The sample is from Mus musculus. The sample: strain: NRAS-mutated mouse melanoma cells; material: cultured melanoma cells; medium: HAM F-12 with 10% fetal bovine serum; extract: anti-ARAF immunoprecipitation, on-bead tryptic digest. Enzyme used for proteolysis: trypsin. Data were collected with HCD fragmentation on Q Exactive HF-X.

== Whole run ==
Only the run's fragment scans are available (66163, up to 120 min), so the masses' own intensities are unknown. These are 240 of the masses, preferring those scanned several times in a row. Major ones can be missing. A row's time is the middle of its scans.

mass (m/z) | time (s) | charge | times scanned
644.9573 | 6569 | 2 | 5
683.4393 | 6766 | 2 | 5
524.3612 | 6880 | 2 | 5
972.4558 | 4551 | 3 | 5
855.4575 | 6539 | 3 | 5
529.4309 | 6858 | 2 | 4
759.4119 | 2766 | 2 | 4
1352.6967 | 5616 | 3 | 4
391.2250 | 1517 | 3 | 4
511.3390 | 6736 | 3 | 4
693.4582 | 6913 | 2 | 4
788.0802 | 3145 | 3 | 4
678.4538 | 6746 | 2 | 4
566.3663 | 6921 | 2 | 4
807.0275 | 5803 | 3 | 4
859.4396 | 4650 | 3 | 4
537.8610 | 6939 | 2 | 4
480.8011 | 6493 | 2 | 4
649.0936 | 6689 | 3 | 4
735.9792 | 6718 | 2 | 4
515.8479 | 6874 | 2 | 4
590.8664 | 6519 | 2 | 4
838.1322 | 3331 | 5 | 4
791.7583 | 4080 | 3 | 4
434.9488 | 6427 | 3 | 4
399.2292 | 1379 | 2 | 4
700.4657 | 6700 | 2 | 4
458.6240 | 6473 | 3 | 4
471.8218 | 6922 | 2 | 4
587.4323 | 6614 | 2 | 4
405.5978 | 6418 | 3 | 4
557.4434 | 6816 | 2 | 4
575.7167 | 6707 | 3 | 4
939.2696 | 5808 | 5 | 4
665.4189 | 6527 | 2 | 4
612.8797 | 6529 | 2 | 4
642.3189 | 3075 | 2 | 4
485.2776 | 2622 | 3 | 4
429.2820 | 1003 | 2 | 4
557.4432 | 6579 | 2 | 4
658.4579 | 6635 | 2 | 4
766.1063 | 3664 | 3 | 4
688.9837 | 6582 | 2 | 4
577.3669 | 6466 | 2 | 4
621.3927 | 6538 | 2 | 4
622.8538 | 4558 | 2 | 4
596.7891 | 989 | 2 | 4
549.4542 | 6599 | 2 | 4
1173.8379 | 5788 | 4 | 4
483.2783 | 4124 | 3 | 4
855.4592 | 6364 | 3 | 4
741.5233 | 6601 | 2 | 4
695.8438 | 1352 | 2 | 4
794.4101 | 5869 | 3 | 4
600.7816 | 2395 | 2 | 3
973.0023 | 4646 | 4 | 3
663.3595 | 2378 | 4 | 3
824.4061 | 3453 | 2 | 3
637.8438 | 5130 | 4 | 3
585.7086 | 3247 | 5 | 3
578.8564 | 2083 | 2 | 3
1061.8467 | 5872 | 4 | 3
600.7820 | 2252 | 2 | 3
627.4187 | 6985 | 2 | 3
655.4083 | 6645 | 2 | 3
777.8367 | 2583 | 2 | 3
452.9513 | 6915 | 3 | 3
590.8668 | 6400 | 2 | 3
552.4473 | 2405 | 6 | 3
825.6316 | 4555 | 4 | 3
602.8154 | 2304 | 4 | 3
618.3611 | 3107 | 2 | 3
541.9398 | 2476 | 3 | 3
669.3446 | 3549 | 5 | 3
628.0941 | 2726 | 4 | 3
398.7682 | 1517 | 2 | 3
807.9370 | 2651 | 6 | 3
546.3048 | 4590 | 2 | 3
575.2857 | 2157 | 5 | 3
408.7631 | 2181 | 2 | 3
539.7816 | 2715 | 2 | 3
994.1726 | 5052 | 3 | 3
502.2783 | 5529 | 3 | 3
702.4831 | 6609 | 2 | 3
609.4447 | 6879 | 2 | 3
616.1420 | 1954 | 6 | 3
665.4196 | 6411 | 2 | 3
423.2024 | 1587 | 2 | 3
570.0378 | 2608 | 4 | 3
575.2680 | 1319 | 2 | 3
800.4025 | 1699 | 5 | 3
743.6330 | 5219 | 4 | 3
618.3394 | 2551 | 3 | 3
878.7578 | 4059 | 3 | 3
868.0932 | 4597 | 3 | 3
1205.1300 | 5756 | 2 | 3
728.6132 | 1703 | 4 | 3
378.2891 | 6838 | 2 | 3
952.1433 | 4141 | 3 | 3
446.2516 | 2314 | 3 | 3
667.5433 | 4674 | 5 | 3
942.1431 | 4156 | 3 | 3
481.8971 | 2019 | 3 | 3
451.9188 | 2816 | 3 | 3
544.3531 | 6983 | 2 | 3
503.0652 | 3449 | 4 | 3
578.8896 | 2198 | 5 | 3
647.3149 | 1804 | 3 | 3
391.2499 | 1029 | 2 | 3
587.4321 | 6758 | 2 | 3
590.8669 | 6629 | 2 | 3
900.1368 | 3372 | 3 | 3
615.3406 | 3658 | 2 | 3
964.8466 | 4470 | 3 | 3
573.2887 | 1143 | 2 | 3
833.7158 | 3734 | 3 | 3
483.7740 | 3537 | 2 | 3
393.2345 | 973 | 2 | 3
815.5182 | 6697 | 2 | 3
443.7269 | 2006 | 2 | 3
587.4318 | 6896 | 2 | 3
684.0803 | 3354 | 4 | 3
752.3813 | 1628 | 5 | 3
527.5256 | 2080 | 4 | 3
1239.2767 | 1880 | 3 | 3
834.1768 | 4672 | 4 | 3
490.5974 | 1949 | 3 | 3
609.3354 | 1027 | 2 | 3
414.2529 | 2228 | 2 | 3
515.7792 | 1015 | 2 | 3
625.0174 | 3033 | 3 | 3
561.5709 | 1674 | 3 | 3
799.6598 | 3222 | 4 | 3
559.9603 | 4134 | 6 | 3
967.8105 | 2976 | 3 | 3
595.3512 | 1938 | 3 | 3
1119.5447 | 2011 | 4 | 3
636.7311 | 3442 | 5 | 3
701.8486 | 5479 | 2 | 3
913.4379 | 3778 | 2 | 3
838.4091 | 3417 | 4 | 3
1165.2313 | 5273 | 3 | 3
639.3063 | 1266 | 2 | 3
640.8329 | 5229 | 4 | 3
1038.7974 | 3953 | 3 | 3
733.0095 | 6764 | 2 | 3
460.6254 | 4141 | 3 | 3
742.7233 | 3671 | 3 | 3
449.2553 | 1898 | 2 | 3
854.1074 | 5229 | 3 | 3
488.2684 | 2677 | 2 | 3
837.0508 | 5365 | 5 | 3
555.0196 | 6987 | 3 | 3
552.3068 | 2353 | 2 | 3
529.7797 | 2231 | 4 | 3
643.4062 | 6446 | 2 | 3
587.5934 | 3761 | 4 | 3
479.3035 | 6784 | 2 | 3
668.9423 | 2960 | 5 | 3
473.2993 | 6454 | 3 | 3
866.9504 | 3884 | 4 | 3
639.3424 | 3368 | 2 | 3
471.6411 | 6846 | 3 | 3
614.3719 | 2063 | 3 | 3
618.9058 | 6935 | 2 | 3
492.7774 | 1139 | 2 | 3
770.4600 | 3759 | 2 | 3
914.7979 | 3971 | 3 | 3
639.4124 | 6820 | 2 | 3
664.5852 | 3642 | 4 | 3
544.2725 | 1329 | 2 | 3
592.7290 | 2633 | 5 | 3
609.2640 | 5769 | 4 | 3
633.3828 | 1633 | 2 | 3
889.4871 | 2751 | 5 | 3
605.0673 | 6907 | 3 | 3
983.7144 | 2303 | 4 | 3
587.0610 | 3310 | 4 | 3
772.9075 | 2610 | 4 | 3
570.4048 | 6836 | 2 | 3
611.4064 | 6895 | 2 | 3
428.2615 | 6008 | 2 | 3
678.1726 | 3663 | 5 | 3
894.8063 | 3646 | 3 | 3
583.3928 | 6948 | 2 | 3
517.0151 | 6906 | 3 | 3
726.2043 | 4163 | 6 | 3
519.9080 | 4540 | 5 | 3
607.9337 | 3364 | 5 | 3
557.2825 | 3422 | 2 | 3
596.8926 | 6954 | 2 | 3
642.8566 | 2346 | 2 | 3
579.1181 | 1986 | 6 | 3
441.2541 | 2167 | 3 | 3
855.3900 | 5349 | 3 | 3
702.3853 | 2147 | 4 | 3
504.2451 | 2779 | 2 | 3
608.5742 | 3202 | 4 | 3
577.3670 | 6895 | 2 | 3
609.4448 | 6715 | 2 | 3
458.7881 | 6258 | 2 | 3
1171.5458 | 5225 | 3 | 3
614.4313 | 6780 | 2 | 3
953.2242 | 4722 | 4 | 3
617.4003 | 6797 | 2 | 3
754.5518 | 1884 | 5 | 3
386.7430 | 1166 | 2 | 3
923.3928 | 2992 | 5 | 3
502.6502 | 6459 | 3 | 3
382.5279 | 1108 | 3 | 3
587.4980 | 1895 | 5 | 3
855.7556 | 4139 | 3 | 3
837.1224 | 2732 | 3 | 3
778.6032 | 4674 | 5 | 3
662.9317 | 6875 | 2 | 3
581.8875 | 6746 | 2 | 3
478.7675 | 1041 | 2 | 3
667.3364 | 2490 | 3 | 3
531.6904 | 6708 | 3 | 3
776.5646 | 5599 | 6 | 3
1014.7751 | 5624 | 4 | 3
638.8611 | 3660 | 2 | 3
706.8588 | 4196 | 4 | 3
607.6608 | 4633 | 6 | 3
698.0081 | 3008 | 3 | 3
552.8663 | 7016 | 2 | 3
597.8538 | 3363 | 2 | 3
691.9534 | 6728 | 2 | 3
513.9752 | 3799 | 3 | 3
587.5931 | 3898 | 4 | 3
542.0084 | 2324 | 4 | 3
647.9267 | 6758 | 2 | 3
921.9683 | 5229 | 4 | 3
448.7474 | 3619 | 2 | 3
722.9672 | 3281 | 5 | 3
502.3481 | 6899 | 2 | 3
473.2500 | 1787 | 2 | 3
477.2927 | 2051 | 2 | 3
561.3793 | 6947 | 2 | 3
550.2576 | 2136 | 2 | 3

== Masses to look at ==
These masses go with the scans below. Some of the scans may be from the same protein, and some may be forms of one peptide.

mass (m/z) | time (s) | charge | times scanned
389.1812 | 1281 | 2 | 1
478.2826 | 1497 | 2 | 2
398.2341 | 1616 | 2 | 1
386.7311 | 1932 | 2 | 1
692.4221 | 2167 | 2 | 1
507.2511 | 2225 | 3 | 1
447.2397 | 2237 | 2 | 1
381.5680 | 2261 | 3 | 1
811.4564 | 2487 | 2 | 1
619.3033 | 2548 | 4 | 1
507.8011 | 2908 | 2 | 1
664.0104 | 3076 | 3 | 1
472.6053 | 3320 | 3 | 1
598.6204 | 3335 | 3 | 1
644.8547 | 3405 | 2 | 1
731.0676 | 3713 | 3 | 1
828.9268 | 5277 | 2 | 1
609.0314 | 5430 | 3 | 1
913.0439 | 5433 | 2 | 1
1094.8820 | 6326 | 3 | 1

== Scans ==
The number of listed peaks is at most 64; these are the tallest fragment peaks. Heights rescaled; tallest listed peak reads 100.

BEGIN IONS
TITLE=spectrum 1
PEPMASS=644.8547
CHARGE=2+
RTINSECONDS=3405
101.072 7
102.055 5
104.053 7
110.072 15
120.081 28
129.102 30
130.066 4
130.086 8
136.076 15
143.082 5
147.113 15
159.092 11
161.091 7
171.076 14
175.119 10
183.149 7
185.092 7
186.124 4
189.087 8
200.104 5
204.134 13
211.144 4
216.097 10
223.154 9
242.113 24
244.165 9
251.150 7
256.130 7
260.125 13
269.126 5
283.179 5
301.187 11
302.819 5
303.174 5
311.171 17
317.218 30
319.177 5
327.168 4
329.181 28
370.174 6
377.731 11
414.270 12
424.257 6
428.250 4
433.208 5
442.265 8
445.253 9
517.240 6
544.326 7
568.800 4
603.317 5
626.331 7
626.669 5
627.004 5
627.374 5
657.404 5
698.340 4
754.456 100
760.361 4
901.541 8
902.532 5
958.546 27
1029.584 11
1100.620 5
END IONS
Putative peptide: TSAAGFPLVAAQR
Estimated confidence: 99%
Protein: Zinc finger CCCH-type antiviral protein 1 (Zc3hav1, Q3UPF5)
Peak identities: Imm-Q = 101.072; Imm-F = 120.081; AA internal = 143.082; a2 = 161.091; b2-H2O = 171.076; y1 = 175.119; PL-CO internal = 183.149; b2 = 189.087; AQ internal = 200.104; PL internal = 211.144; b3-H2O = 242.113; b3 = 260.125; y2 = 303.174; b5-H2O = 370.174; y7++ = 377.731; y4 = 445.253; b6-H2O = 517.240; y5 = 544.326; y6 = 657.404; y7 = 754.456; y9 = 958.546; y10 = 1029.584; y11 = 1100.620

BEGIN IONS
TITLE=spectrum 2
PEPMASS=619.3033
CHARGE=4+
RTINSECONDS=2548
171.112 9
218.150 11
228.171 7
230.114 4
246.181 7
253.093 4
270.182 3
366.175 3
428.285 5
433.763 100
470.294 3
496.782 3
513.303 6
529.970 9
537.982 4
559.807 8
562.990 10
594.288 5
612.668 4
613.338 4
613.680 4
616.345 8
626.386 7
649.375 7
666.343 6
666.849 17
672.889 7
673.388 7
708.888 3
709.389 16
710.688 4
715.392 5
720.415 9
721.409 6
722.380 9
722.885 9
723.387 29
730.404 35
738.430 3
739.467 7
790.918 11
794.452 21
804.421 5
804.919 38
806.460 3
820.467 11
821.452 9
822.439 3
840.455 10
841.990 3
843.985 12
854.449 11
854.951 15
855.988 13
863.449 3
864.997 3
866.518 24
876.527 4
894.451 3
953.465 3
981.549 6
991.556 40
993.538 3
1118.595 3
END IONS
Putative peptide: TQDPQTAGRITDSGQDTAFLHSK
Estimated confidence: 60%
Protein: Zinc finger CCCH-type antiviral protein 1 (Zc3hav1, Q3UPF5), if the peptide is right
Peak identities: b2 = 230.114; y5-H2O = 613.338; y20+++ = 710.688
Another precursor seems to contribute: GIVKDIIHDPGRGAPLAK [z=3] - b2 = 171.112; y2 = 218.150; b3 = 270.182; y4 = 428.285; b5 = 513.303; b6 = 626.386; b7 = 739.467; y9 = 866.518; b8 = 876.527; y10 = 981.549; b9 = 991.556

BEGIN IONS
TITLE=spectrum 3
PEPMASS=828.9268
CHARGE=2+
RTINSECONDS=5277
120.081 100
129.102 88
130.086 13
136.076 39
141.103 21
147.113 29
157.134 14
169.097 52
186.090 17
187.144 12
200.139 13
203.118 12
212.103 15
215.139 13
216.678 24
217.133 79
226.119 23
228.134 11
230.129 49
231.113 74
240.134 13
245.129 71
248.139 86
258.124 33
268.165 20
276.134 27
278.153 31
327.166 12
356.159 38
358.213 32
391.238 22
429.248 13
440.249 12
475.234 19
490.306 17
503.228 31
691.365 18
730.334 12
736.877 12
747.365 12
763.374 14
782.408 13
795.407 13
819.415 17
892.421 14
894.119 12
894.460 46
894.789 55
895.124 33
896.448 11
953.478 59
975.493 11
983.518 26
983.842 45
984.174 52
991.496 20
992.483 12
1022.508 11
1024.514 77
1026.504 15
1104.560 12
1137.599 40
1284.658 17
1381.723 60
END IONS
Putative peptide: QFPFLAGNYEVIMK
Estimated confidence: 99%
Protein: DNA-directed RNA polymerase I subunit RPA1 (Polr1a, O35134)
Peak identities: Imm-F = 120.081; y1-H2O = 129.102; y1-NH3 = 130.086; Imm-Y = 136.076; y1 = 147.113; a2 = 248.139; b2-H2O = 258.124; b2 = 276.134; y2 = 278.153; b3-NH3 = 356.159; PFL internal = 358.213; y3 = 391.238; PFLA internal = 429.248; y4 = 490.306; b4-NH3 = 503.228; y12++ = 691.365; y6 = 782.408; y7 = 896.448; y8 = 953.478; y9 = 1024.514; y10 = 1137.599; y11 = 1284.658; y12 = 1381.723

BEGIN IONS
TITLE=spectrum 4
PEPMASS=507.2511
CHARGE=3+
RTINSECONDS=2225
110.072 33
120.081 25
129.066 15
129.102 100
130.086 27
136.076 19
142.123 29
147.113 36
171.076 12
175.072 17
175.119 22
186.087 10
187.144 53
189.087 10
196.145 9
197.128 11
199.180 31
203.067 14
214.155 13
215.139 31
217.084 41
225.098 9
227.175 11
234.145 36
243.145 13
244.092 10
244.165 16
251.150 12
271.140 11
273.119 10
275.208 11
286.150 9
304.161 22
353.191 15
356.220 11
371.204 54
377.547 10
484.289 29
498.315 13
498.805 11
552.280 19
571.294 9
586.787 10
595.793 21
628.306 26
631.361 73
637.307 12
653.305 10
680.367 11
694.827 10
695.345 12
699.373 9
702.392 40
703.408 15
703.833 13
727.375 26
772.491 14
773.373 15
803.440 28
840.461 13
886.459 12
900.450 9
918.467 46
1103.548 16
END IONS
Putative peptide: ITDSGQDTAFLHSK
Estimated confidence: 99%
Protein: Zinc finger CCCH-type antiviral protein 1 (Zc3hav1, Q3UPF5)
Peak identities: Imm-H = 110.072; Imm-F = 120.081; y1-H2O = 129.102; y1-NH3 = 130.086; y1 = 147.113; DS-CO internal = 175.072; GQ internal = 186.087; a2 = 187.144; TD-CO internal = 189.087; b2-H2O = 197.128; DS internal = 203.067; b2 = 215.139; TD internal = 217.084; HS internal = 225.098; y2 = 234.145; QD internal = 244.092; LH internal = 251.150; SGQ internal = 273.119; y3-H2O = 353.191; y3 = 371.204; y4 = 484.289; y10++ = 552.280; y11-H2O++ = 586.787; y11++ = 595.793; y5 = 631.361; y12++ = 653.305; y13-H2O++ = 694.827; y6 = 702.392; y13++ = 703.833; y7 = 803.440; y8-H2O = 900.450; y8 = 918.467; y10 = 1103.548

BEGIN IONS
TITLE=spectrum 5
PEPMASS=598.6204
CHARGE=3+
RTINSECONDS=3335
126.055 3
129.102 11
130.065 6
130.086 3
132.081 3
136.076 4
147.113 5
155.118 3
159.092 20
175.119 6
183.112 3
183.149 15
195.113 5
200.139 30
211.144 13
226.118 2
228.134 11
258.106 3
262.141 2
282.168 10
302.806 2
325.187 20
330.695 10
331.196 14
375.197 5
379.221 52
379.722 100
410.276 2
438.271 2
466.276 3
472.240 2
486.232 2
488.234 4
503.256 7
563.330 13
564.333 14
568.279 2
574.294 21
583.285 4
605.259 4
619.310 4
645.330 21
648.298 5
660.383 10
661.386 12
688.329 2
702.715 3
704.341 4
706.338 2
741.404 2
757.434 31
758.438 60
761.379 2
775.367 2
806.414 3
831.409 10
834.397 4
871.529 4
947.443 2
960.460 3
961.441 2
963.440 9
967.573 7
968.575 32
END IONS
Putative peptide: KIDDFSQEWAAQAER
Estimated confidence: 99%
Protein: DNA-directed RNA polymerase I subunit RPA1 (Polr1a, O35134)
Peak identities: Imm-W = 159.092; y1 = 175.119; y3 = 375.197; b4 = 472.240; y4-NH3 = 486.232; y4 = 503.256; y5 = 574.294; b5 = 619.310; y6 = 645.330; b6-H2O = 688.329; b6 = 706.338; y7 = 831.409; b7 = 834.397; y8 = 960.460; b8 = 963.440
Another precursor seems to contribute: NLPLPPPPPPR [z=2] - b2 = 228.134; b3 = 325.187; b4 = 438.271; y4 = 466.276; y5 = 563.330; y6 = 660.383; y7 = 757.434; y9 = 967.573

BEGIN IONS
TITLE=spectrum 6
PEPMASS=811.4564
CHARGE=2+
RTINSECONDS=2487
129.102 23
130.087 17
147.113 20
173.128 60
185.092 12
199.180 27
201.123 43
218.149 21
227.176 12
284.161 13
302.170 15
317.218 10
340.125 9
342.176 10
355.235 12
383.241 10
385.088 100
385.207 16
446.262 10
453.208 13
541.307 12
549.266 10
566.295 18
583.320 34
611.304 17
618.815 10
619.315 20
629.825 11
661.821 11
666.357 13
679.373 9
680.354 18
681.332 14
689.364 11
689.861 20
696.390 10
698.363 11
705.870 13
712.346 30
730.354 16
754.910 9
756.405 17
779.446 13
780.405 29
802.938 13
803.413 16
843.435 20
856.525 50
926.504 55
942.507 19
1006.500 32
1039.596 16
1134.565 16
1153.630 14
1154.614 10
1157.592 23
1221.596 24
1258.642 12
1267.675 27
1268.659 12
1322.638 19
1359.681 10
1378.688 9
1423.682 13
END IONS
Putative peptide: ILQNNLLGSQGTHVK
Estimated confidence: 99%
Protein: DNA-directed RNA polymerase I subunit RPA1 (Polr1a, O35134)
Peak identities: y1-H2O = 129.102; y1-NH3 = 130.087; y1 = 147.113; a2 = 199.180; b2 = 227.176; NNL internal = 342.176; b3 = 355.235; y3 = 383.241; y5 = 541.307; b5-NH3 = 566.295; b5 = 583.320; b6-NH3 = 679.373; b13-NH3++ = 680.354; y13-H2O++ = 689.364; y13-NH3++ = 689.861; b6 = 696.390; y13++ = 698.363; y14++ = 754.910; y7 = 756.405; parent-NH3++ = 802.938; y9 = 926.504; y10 = 1039.596; y11 = 1153.630; y12 = 1267.675; b13-NH3 = 1359.681; y13-NH3 = 1378.688
Another precursor seems to contribute: SLTTSQYLM[Oxidation]HEVAK [z=2] - b2 = 201.123; y2 = 218.149; b3 = 302.170; y3 = 317.218; y4 = 446.262; y6 = 730.354; y7 = 843.435; y8 = 1006.500; y9 = 1134.565; y10 = 1221.596; y11 = 1322.638; y12 = 1423.682

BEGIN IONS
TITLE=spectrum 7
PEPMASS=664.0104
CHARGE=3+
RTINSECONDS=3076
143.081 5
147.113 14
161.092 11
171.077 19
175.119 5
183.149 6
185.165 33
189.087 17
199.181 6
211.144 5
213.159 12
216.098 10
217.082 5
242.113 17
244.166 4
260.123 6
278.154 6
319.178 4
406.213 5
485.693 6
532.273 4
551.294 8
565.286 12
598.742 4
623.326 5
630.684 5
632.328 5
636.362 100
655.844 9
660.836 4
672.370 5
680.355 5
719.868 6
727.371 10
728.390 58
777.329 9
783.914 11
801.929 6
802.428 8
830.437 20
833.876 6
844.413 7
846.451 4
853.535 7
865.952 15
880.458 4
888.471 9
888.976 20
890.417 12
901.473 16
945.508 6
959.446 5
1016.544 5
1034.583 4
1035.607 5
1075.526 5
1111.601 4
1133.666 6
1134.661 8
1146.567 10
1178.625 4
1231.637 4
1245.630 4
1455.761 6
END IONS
Compared with scan 1, this peptide measures about 701.31 Da heavier. The peaks in common include that scan's b2 and b3. Moved by the same mass, divided by the ion's charge: that scan's y4 to 1146.567 (y11 here), y5 to 1245.630 (y12 here), y7 to 1455.761 (y14 here), y7++ to 728.390 (y14++ here).
Putative peptide: TSAAGFPLVAAQRNEAGAMK
Estimated confidence: 99%
Protein: Zinc finger CCCH-type antiviral protein 1 (Zc3hav1, Q3UPF5)
Peak identities: AA internal = 143.081; y1 = 147.113; a2 = 161.092; b2-H2O = 171.077; PL-CO internal = 183.149; LV-CO internal = 185.165; b2 = 189.087; PL internal = 211.144; LV internal = 213.159; b3-H2O = 242.113; b3 = 260.123; y2 = 278.154; y4 = 406.213; y12++ = 623.326; y14-NH3++ = 719.868; b8-H2O = 727.371; y14++ = 728.390; b16-H2O++ = 783.914; y15++ = 801.929; y15++ 13C = 802.428; y16++ = 830.437; y17++ = 865.952; y18++ = 901.473; y10 = 1075.526; y11 = 1146.567; y12 = 1245.630; y14 = 1455.761

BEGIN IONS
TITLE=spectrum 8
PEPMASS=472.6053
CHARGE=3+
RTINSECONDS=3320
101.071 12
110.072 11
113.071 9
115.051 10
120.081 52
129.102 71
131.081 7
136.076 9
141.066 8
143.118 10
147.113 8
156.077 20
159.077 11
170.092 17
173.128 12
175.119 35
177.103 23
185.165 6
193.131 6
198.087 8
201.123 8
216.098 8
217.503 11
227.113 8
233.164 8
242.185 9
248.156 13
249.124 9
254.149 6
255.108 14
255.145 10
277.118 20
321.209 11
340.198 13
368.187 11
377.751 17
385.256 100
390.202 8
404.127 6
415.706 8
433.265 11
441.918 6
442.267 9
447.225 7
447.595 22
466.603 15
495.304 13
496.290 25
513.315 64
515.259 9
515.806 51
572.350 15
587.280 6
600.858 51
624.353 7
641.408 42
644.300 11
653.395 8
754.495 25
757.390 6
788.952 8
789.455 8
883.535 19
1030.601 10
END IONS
Putative peptide: GGTGLFELKQPLR
Estimated confidence: 99%
Protein: DNA-directed RNA polymerase I subunit RPA1 (Polr1a, O35134)
Peak identities: Imm-Q = 101.071; b2 = 115.051; Imm-F = 120.081; GT-CO internal = 131.081; GT-H2O internal = 141.066; GT internal = 159.077; y1 = 175.119; y3++ = 193.131; b3-H2O = 198.087; b3 = 216.098; LK internal = 242.185; FE-CO internal = 249.124; b4-H2O = 255.108; FE internal = 277.118; y5++ = 321.209; y6++ = 377.751; y3 = 385.256; LFE internal = 390.202; y7-H2O++ = 433.265; y7++ = 442.267; GLFE internal = 447.225; parent-H2O+++ = 466.603; y4-H2O = 495.304; y4-NH3 = 496.290; y4 = 513.315; b6-H2O = 515.259; y8++ = 515.806; y9++ = 572.350; y10++ = 600.858; y5 = 641.408; b7-H2O = 644.300; y6 = 754.495; b8-H2O = 757.390; y7 = 883.535; y8 = 1030.601

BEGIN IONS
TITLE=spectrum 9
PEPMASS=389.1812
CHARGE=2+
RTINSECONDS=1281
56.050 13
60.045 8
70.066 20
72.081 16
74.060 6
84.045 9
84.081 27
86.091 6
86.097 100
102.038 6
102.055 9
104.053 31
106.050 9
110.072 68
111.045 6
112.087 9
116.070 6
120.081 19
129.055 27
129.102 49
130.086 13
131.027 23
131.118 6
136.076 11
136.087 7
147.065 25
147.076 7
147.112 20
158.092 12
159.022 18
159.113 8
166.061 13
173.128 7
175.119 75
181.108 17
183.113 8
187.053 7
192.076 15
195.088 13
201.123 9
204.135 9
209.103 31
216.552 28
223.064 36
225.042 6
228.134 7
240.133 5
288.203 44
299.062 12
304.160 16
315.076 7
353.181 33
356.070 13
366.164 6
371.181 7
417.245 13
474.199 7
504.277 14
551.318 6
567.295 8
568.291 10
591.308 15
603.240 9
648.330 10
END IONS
Putative peptide: no peptide assigned

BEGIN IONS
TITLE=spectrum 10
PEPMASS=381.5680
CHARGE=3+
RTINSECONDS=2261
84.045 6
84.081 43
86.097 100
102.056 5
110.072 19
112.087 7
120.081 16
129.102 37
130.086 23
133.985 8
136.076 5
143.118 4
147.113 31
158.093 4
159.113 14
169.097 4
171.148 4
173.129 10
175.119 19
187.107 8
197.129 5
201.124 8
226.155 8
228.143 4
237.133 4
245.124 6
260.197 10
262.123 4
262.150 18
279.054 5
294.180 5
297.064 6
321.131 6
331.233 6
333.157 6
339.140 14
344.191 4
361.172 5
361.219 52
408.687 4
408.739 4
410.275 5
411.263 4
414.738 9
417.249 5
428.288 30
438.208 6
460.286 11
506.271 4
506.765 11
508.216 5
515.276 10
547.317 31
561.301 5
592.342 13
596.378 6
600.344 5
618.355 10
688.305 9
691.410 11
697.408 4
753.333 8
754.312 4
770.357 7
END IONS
Putative peptide: KLSVPASVVSR
Estimated confidence: 99%
Protein: Ankyrin repeat and KH domain containing 1 (Ankhd1, E9PUR0)
Peak identities: Imm-K-NH3 = 84.081; Imm-L/I = 86.097; Imm-R-NH3 = 112.087; y1-NH3 = 158.093; SV-CO internal = 159.113; PA internal = 169.097; LS-CO internal = 173.129; y1 = 175.119; SV internal = 187.107; VP internal = 197.129; LS internal = 201.124; y2-NH3 = 245.124; y2 = 262.150; y3-NH3 = 344.191; y3 = 361.219; b4-H2O = 410.275; b4-NH3 = 411.263; b4 = 428.288; y4 = 460.286; y5 = 547.317; b6 = 596.378; y6-H2O = 600.344; y6 = 618.355; y7-H2O = 697.408

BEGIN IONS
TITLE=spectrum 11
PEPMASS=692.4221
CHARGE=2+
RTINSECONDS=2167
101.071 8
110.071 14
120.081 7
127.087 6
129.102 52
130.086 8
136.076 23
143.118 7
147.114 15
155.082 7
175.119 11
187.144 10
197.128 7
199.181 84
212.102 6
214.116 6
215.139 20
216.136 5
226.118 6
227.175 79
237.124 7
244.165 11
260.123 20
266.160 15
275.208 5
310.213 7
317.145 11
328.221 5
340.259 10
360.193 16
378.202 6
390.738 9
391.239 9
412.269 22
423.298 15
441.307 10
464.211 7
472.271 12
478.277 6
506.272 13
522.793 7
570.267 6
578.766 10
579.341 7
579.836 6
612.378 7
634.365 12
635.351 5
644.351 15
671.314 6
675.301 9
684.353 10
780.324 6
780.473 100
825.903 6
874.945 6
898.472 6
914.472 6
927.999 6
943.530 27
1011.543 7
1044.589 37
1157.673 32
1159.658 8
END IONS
Putative peptide: LIITYPATVHKK
Estimated confidence: 99%
Protein: DNA-directed RNA polymerase I subunit RPA1 (Polr1a, O35134)
Peak identities: Imm-H = 110.071; y1-H2O = 129.102; y1-NH3 = 130.086; Imm-Y = 136.076; y1 = 147.114; IT-CO internal = 187.144; IT-H2O internal = 197.128; a2 = 199.181; IT internal = 215.139; b2 = 227.175; HK internal = 266.160; y2 = 275.208; IIT-H2O internal = 310.213; IIT internal = 328.221; b3 = 340.259; ITY-H2O internal = 360.193; ITY internal = 378.202; y7++ = 390.738; y7++ 13C = 391.239; y3 = 412.269; b4-H2O = 423.298; b4 = 441.307; y8++ = 472.271; PATVH internal = 506.272; y9++ = 522.793; y10++ = 579.341; y5 = 612.378; PATVHK internal = 634.365; y7 = 780.473; y8 = 943.530; y9 = 1044.589; y10 = 1157.673

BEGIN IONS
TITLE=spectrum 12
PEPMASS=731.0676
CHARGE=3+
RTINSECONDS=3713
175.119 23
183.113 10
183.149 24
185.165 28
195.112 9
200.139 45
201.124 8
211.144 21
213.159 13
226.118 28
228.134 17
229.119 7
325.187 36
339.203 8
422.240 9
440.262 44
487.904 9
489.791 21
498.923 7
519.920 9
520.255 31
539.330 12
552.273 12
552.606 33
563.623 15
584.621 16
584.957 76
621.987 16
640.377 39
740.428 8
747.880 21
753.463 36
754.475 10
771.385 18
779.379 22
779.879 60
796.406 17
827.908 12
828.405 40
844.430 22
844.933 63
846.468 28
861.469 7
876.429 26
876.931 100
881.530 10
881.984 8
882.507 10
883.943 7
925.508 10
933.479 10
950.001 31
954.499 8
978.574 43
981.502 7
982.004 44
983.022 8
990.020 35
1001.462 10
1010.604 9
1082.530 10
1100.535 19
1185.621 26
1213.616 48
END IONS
Putative peptide: LVAADNRDTGSLPQLTVPAPR
Estimated confidence: 99%
Protein: Ankyrin repeat and KH domain containing 1 (Ankhd1, E9PUR0)
Peak identities: y1 = 175.119; a2 = 185.165; b2 = 213.159; LPQ internal = 339.203; y4 = 440.262; y9++ = 489.791; y5 = 539.330; y6 = 640.377; y7 = 753.463; y16++ = 861.469; y18++ = 954.499; y9 = 978.574; y19-NH3++ = 981.502; y19++ = 990.020; b11-H2O = 1082.530; b11 = 1100.535; a12 = 1185.621; b12 = 1213.616

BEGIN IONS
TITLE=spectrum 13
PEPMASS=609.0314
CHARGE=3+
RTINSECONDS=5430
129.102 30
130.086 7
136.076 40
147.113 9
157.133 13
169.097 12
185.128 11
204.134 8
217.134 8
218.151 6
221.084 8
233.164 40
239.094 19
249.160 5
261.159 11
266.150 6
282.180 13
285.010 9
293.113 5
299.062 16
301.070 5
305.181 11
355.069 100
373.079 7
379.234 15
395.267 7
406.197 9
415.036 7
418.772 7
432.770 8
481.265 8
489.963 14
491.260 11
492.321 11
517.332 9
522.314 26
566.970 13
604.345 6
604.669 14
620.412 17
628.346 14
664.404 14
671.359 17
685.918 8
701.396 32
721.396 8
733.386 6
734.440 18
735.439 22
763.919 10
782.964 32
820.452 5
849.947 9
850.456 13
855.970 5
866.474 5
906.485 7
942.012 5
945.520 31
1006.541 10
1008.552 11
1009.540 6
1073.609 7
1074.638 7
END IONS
Putative peptide: LFPPAILKPFPLWTGK
Estimated confidence: 99%
Protein: DNA-directed RNA polymerase I subunit RPA1 (Polr1a, O35134)
Peak identities: y1-H2O = 129.102; y1-NH3 = 130.086; y1 = 147.113; y2 = 204.134; a2 = 233.164; b2 = 261.159; PPA internal = 266.150; PAI internal = 282.180; y3 = 305.181; PPAI internal = 379.234; PAIL internal = 395.267; y13+++ = 489.963; y4 = 491.260; PPAIL internal = 492.321; y14+++ = 522.314; y5 = 604.345; PPAILK internal = 620.412; y12++ = 685.918; y6 = 701.396; y13++ = 734.440; y14++ = 782.964; y8 = 945.520; y9 = 1073.609

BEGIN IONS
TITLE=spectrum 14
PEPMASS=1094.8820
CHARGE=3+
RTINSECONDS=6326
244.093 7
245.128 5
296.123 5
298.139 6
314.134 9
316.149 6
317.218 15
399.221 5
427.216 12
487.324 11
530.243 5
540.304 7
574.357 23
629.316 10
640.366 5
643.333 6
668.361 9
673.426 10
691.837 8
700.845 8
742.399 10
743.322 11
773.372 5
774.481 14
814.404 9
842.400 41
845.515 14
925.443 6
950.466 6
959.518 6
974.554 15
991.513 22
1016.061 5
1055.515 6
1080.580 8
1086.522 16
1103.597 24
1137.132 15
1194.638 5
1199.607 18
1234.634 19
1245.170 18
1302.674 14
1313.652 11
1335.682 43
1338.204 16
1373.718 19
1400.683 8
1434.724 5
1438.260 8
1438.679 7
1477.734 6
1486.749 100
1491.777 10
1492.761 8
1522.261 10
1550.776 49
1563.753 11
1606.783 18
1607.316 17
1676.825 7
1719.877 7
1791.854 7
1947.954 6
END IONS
Putative peptide: NEDIDRVPFLNSYIDGVTMEEATVSGILGK
Estimated confidence: 99%
Protein: Zinc finger CCCH-type antiviral protein 1 (Zc3hav1, Q3UPF5)
Peak identities: b2 = 244.093; PF internal = 245.128; y3 = 317.218; y5 = 487.324; y6 = 574.357; y7 = 673.426; b12-H2O++ = 691.837; b12++ = 700.845; b13-H2O++ = 773.372; y8 = 774.481; a7 = 814.404; b7 = 842.400; y9 = 845.515; y10 = 974.554; b9 = 1086.522; y11 = 1103.597; b10 = 1199.607; y12 = 1234.634; b11 = 1313.652; y13 = 1335.682; b12 = 1400.683; y15 = 1491.777; b13 = 1563.753; y16 = 1606.783; b14 = 1676.825; y17 = 1719.877; b15 = 1791.854; b17 = 1947.954

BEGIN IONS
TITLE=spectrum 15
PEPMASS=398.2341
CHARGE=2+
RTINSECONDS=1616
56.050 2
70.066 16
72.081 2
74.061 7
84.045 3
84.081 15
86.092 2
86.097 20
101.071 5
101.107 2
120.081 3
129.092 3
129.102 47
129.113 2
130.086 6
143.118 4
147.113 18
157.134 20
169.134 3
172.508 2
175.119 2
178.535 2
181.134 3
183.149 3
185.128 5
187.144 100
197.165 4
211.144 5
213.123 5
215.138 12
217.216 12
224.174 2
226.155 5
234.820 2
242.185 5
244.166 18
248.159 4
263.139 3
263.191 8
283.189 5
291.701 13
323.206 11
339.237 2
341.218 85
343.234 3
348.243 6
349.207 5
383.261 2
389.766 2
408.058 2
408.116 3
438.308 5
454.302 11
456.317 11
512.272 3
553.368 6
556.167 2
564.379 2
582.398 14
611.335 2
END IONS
Putative peptide: AIVYTTK
Estimated confidence: 90%
Protein: DNA-directed RNA polymerase I subunit RPA1 (Polr1a, O35134)
Peak identities: Imm-V = 72.081; Imm-T = 74.061; Imm-K-NH3 = 84.081; Imm-L/I = 86.097; Imm-K = 101.107; y1-H2O = 129.102; y1-NH3 = 130.086; y1 = 147.113; a2 = 157.134; b2 = 185.128; y2 = 248.159; y3 = 349.207; y4 = 512.272; y5 = 611.335
Another precursor seems to contribute: TLKLPPK [z=2] - b2 = 215.138; y2 = 244.166; y3 = 341.218; b3 = 343.234; y4 = 454.302; b4 = 456.317; b5 = 553.368; y5 = 582.398

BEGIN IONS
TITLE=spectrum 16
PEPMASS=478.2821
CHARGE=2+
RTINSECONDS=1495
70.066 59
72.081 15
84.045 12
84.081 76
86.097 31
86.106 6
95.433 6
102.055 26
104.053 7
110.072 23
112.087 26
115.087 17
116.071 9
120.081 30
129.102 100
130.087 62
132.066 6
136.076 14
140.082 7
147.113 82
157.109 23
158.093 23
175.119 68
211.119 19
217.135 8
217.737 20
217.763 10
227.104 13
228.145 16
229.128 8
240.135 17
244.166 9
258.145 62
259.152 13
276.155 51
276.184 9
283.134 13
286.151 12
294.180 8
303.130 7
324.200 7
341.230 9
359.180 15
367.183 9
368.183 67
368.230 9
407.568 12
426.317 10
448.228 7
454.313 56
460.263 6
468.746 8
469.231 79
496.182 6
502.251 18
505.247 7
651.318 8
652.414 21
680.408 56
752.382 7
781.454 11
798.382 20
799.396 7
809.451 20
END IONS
Putative peptide: ARILPEEK
Estimated confidence: 99%
Protein: DNA-directed RNA polymerase I subunit RPA1 (Polr1a, O35134)
Peak identities: Imm-P = 70.066; Imm-E-H2O = 84.045; Imm-K-NH3 = 84.081; Imm-L/I = 86.097; Imm-E = 102.055; Imm-R-NH3 = 112.087; y1-H2O = 129.102; y1-NH3 = 130.087; y1 = 147.113; b2-NH3 = 211.119; b2 = 228.145; y2-H2O = 258.145; y2 = 276.155; b5++ = 276.184; b3-NH3 = 324.200; b3 = 341.230; a4 = 426.317; b4 = 454.313; LPEE internal = 469.231; y4 = 502.251; a6 = 652.414; b6 = 680.408; a7 = 781.454; b7 = 809.451

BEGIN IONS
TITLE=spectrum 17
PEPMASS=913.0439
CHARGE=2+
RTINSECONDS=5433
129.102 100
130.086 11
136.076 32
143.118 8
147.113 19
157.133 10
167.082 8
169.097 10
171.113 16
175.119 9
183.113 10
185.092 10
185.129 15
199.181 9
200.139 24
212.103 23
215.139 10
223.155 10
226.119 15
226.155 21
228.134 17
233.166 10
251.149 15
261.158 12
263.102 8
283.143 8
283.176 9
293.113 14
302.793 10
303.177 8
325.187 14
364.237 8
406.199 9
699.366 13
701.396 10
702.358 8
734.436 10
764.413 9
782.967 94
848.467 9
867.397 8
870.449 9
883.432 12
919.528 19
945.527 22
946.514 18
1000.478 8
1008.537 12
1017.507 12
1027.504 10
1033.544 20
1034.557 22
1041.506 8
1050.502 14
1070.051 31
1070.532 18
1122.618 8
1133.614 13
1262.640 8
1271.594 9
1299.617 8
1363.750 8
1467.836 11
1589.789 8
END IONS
The same neutral mass as scan 13, in a different charge state and at about the same time. Recurring here: that scan's b2, y1, y6, y8, y13++ and y14++.
Putative peptide: LFPPAILKPFPLWTGK
Estimated confidence: 90%
Protein: DNA-directed RNA polymerase I subunit RPA1 (Polr1a, O35134)
Peak identities: y1-H2O = 129.102; y1-NH3 = 130.086; y1 = 147.113; a2 = 233.166; b2 = 261.158; y6 = 701.396; y13++ = 734.436; y14++ = 782.967; y7 = 848.467; y8 = 945.527

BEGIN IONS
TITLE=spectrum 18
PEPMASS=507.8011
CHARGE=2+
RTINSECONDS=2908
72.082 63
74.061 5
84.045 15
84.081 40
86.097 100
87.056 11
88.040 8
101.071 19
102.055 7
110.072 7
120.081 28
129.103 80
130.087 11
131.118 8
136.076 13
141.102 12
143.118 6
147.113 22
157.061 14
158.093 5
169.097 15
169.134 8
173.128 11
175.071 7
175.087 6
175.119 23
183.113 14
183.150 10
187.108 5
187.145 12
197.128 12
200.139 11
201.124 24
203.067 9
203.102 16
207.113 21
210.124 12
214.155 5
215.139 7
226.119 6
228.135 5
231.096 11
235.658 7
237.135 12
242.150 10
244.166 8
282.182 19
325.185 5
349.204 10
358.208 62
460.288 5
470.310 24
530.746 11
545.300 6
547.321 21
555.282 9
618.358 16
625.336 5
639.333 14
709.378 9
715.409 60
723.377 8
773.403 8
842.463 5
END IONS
Compared with scan 10, the neutral mass is about 128.09 Da lighter. The peaks in common include that scan's y1, y4, y5 and y6.
Putative peptide: LSVPASVVSR
Estimated confidence: 99%
Protein: Ankyrin repeat and KH domain containing 1 (Ankhd1, E9PUR0)
Peak identities: Imm-V = 72.082; Imm-L/I = 86.097; PA-CO internal = 141.102; y1-NH3 = 158.093; PA internal = 169.097; VP-CO internal = 169.134; a2 = 173.128; y1 = 175.119; b2-H2O = 183.113; SV internal = 187.108; VP internal = 197.128; b2 = 201.124; b3-H2O = 282.182; y7-H2O++ = 349.204; y7++ = 358.208; y4 = 460.288; y5 = 547.321; y6 = 618.358; y7 = 715.409

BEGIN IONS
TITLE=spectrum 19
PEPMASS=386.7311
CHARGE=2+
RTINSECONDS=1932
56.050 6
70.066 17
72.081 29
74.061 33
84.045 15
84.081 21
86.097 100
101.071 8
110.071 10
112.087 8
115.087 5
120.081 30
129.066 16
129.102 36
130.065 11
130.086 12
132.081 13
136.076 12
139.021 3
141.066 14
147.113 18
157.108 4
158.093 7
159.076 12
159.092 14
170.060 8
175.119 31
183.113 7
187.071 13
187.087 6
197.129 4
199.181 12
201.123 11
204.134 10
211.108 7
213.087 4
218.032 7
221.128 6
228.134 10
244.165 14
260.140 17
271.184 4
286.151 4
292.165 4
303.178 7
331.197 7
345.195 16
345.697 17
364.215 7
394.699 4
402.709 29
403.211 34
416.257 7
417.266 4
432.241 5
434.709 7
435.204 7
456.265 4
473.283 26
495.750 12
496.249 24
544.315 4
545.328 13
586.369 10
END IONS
Putative peptide: LNLTSPK
Estimated confidence: 99%
Protein: Ankyrin repeat and KH domain containing 1 (Ankhd1, E9PUR0)
Peak identities: Imm-P = 70.066; Imm-T = 74.061; Imm-K-NH3 = 84.081; Imm-L/I = 86.097; y1-H2O = 129.102; y1-NH3 = 130.086; y1 = 147.113; b2-NH3 = 211.108; b2 = 228.134; y2 = 244.165; y3 = 331.197; y4 = 432.241; y5 = 545.328

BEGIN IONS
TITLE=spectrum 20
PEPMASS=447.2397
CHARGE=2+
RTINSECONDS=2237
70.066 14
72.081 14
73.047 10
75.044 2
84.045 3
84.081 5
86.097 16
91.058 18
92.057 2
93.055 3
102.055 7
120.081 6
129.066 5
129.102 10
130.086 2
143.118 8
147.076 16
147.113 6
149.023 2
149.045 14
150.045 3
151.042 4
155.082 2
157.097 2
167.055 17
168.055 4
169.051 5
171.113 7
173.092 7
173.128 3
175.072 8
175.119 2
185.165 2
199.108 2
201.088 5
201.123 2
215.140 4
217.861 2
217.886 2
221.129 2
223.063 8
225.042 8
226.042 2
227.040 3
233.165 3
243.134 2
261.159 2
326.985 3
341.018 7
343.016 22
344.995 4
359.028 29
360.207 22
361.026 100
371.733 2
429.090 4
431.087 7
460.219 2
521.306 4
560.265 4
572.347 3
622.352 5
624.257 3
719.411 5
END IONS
Putative peptide: SSPTGFGIK
Estimated confidence: 99%
Protein: Zinc finger CCCH-type antiviral protein 1 (Zc3hav1, Q3UPF5)
Peak identities: Imm-P = 70.066; Imm-K-NH3 = 84.081; Imm-L/I = 86.097; Imm-F = 120.081; y1-H2O = 129.102; y1-NH3 = 130.086; a2 = 147.076; y1 = 147.113; b2 = 175.072; y5++ = 261.159; y7++ = 360.207; PTGFG internal = 460.219; y5 = 521.306; y6 = 622.352; y7 = 719.411

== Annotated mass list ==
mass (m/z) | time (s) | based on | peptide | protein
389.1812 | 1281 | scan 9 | not assigned | -
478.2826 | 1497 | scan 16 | ARILPEEK | Polr1a
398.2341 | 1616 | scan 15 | AIVYTTK | Polr1a
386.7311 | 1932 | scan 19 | LNLTSPK | Ankhd1
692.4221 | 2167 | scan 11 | LIITYPATVHKK | Polr1a
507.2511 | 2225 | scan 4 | ITDSGQDTAFLHSK | Zc3hav1
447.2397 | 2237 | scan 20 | SSPTGFGIK | Zc3hav1
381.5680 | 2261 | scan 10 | KLSVPASVVSR | Ankhd1
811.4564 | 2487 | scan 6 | ILQNNLLGSQGTHVK | Polr1a
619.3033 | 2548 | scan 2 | TQDPQTAGRITDSGQDTAFLHSK (uncertain) | Zc3hav1, if the peptide is right
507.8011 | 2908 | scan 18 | LSVPASVVSR | Ankhd1
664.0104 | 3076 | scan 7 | TSAAGFPLVAAQRNEAGAMK | Zc3hav1
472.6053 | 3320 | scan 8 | GGTGLFELKQPLR | Polr1a
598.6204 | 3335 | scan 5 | KIDDFSQEWAAQAER | Polr1a
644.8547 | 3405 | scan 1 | TSAAGFPLVAAQR | Zc3hav1
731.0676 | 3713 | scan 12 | LVAADNRDTGSLPQLTVPAPR | Ankhd1
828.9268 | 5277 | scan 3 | QFPFLAGNYEVIMK | Polr1a
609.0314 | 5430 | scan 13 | LFPPAILKPFPLWTGK | Polr1a
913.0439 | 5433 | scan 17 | LFPPAILKPFPLWTGK | Polr1a
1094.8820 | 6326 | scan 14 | NEDIDRVPFLNSYIDGVTMEEATVSGILGK | Zc3hav1

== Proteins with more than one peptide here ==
- Scans 1, 4, 7, 14 and 20: 5 peptides of Zinc finger CCCH-type antiviral protein 1 (Zc3hav1, Q3UPF5). These scans cover residues 349-368, 383-412, 444-457 and 489-497 of its 946 residues. Scan 2 may belong here too.
- Scans 3, 5, 6, 8, 11, 13, 15, 16 and 17: 8 peptides of DNA-directed RNA polymerase I subunit RPA1 (Polr1a, O35134). These scans cover residues 168-182, 223-234, 573-580, 677-692, 1043-1056, 1173-1187, 1548-1554 and 1705-1717 of its 1717 residues.
- Scans 10, 12, 18 and 19: 4 peptides of Ankyrin repeat and KH domain containing 1 (Ankhd1, E9PUR0). These scans cover residues 1674-1680, 1698-1708 and 2110-2130 of its 2548 residues.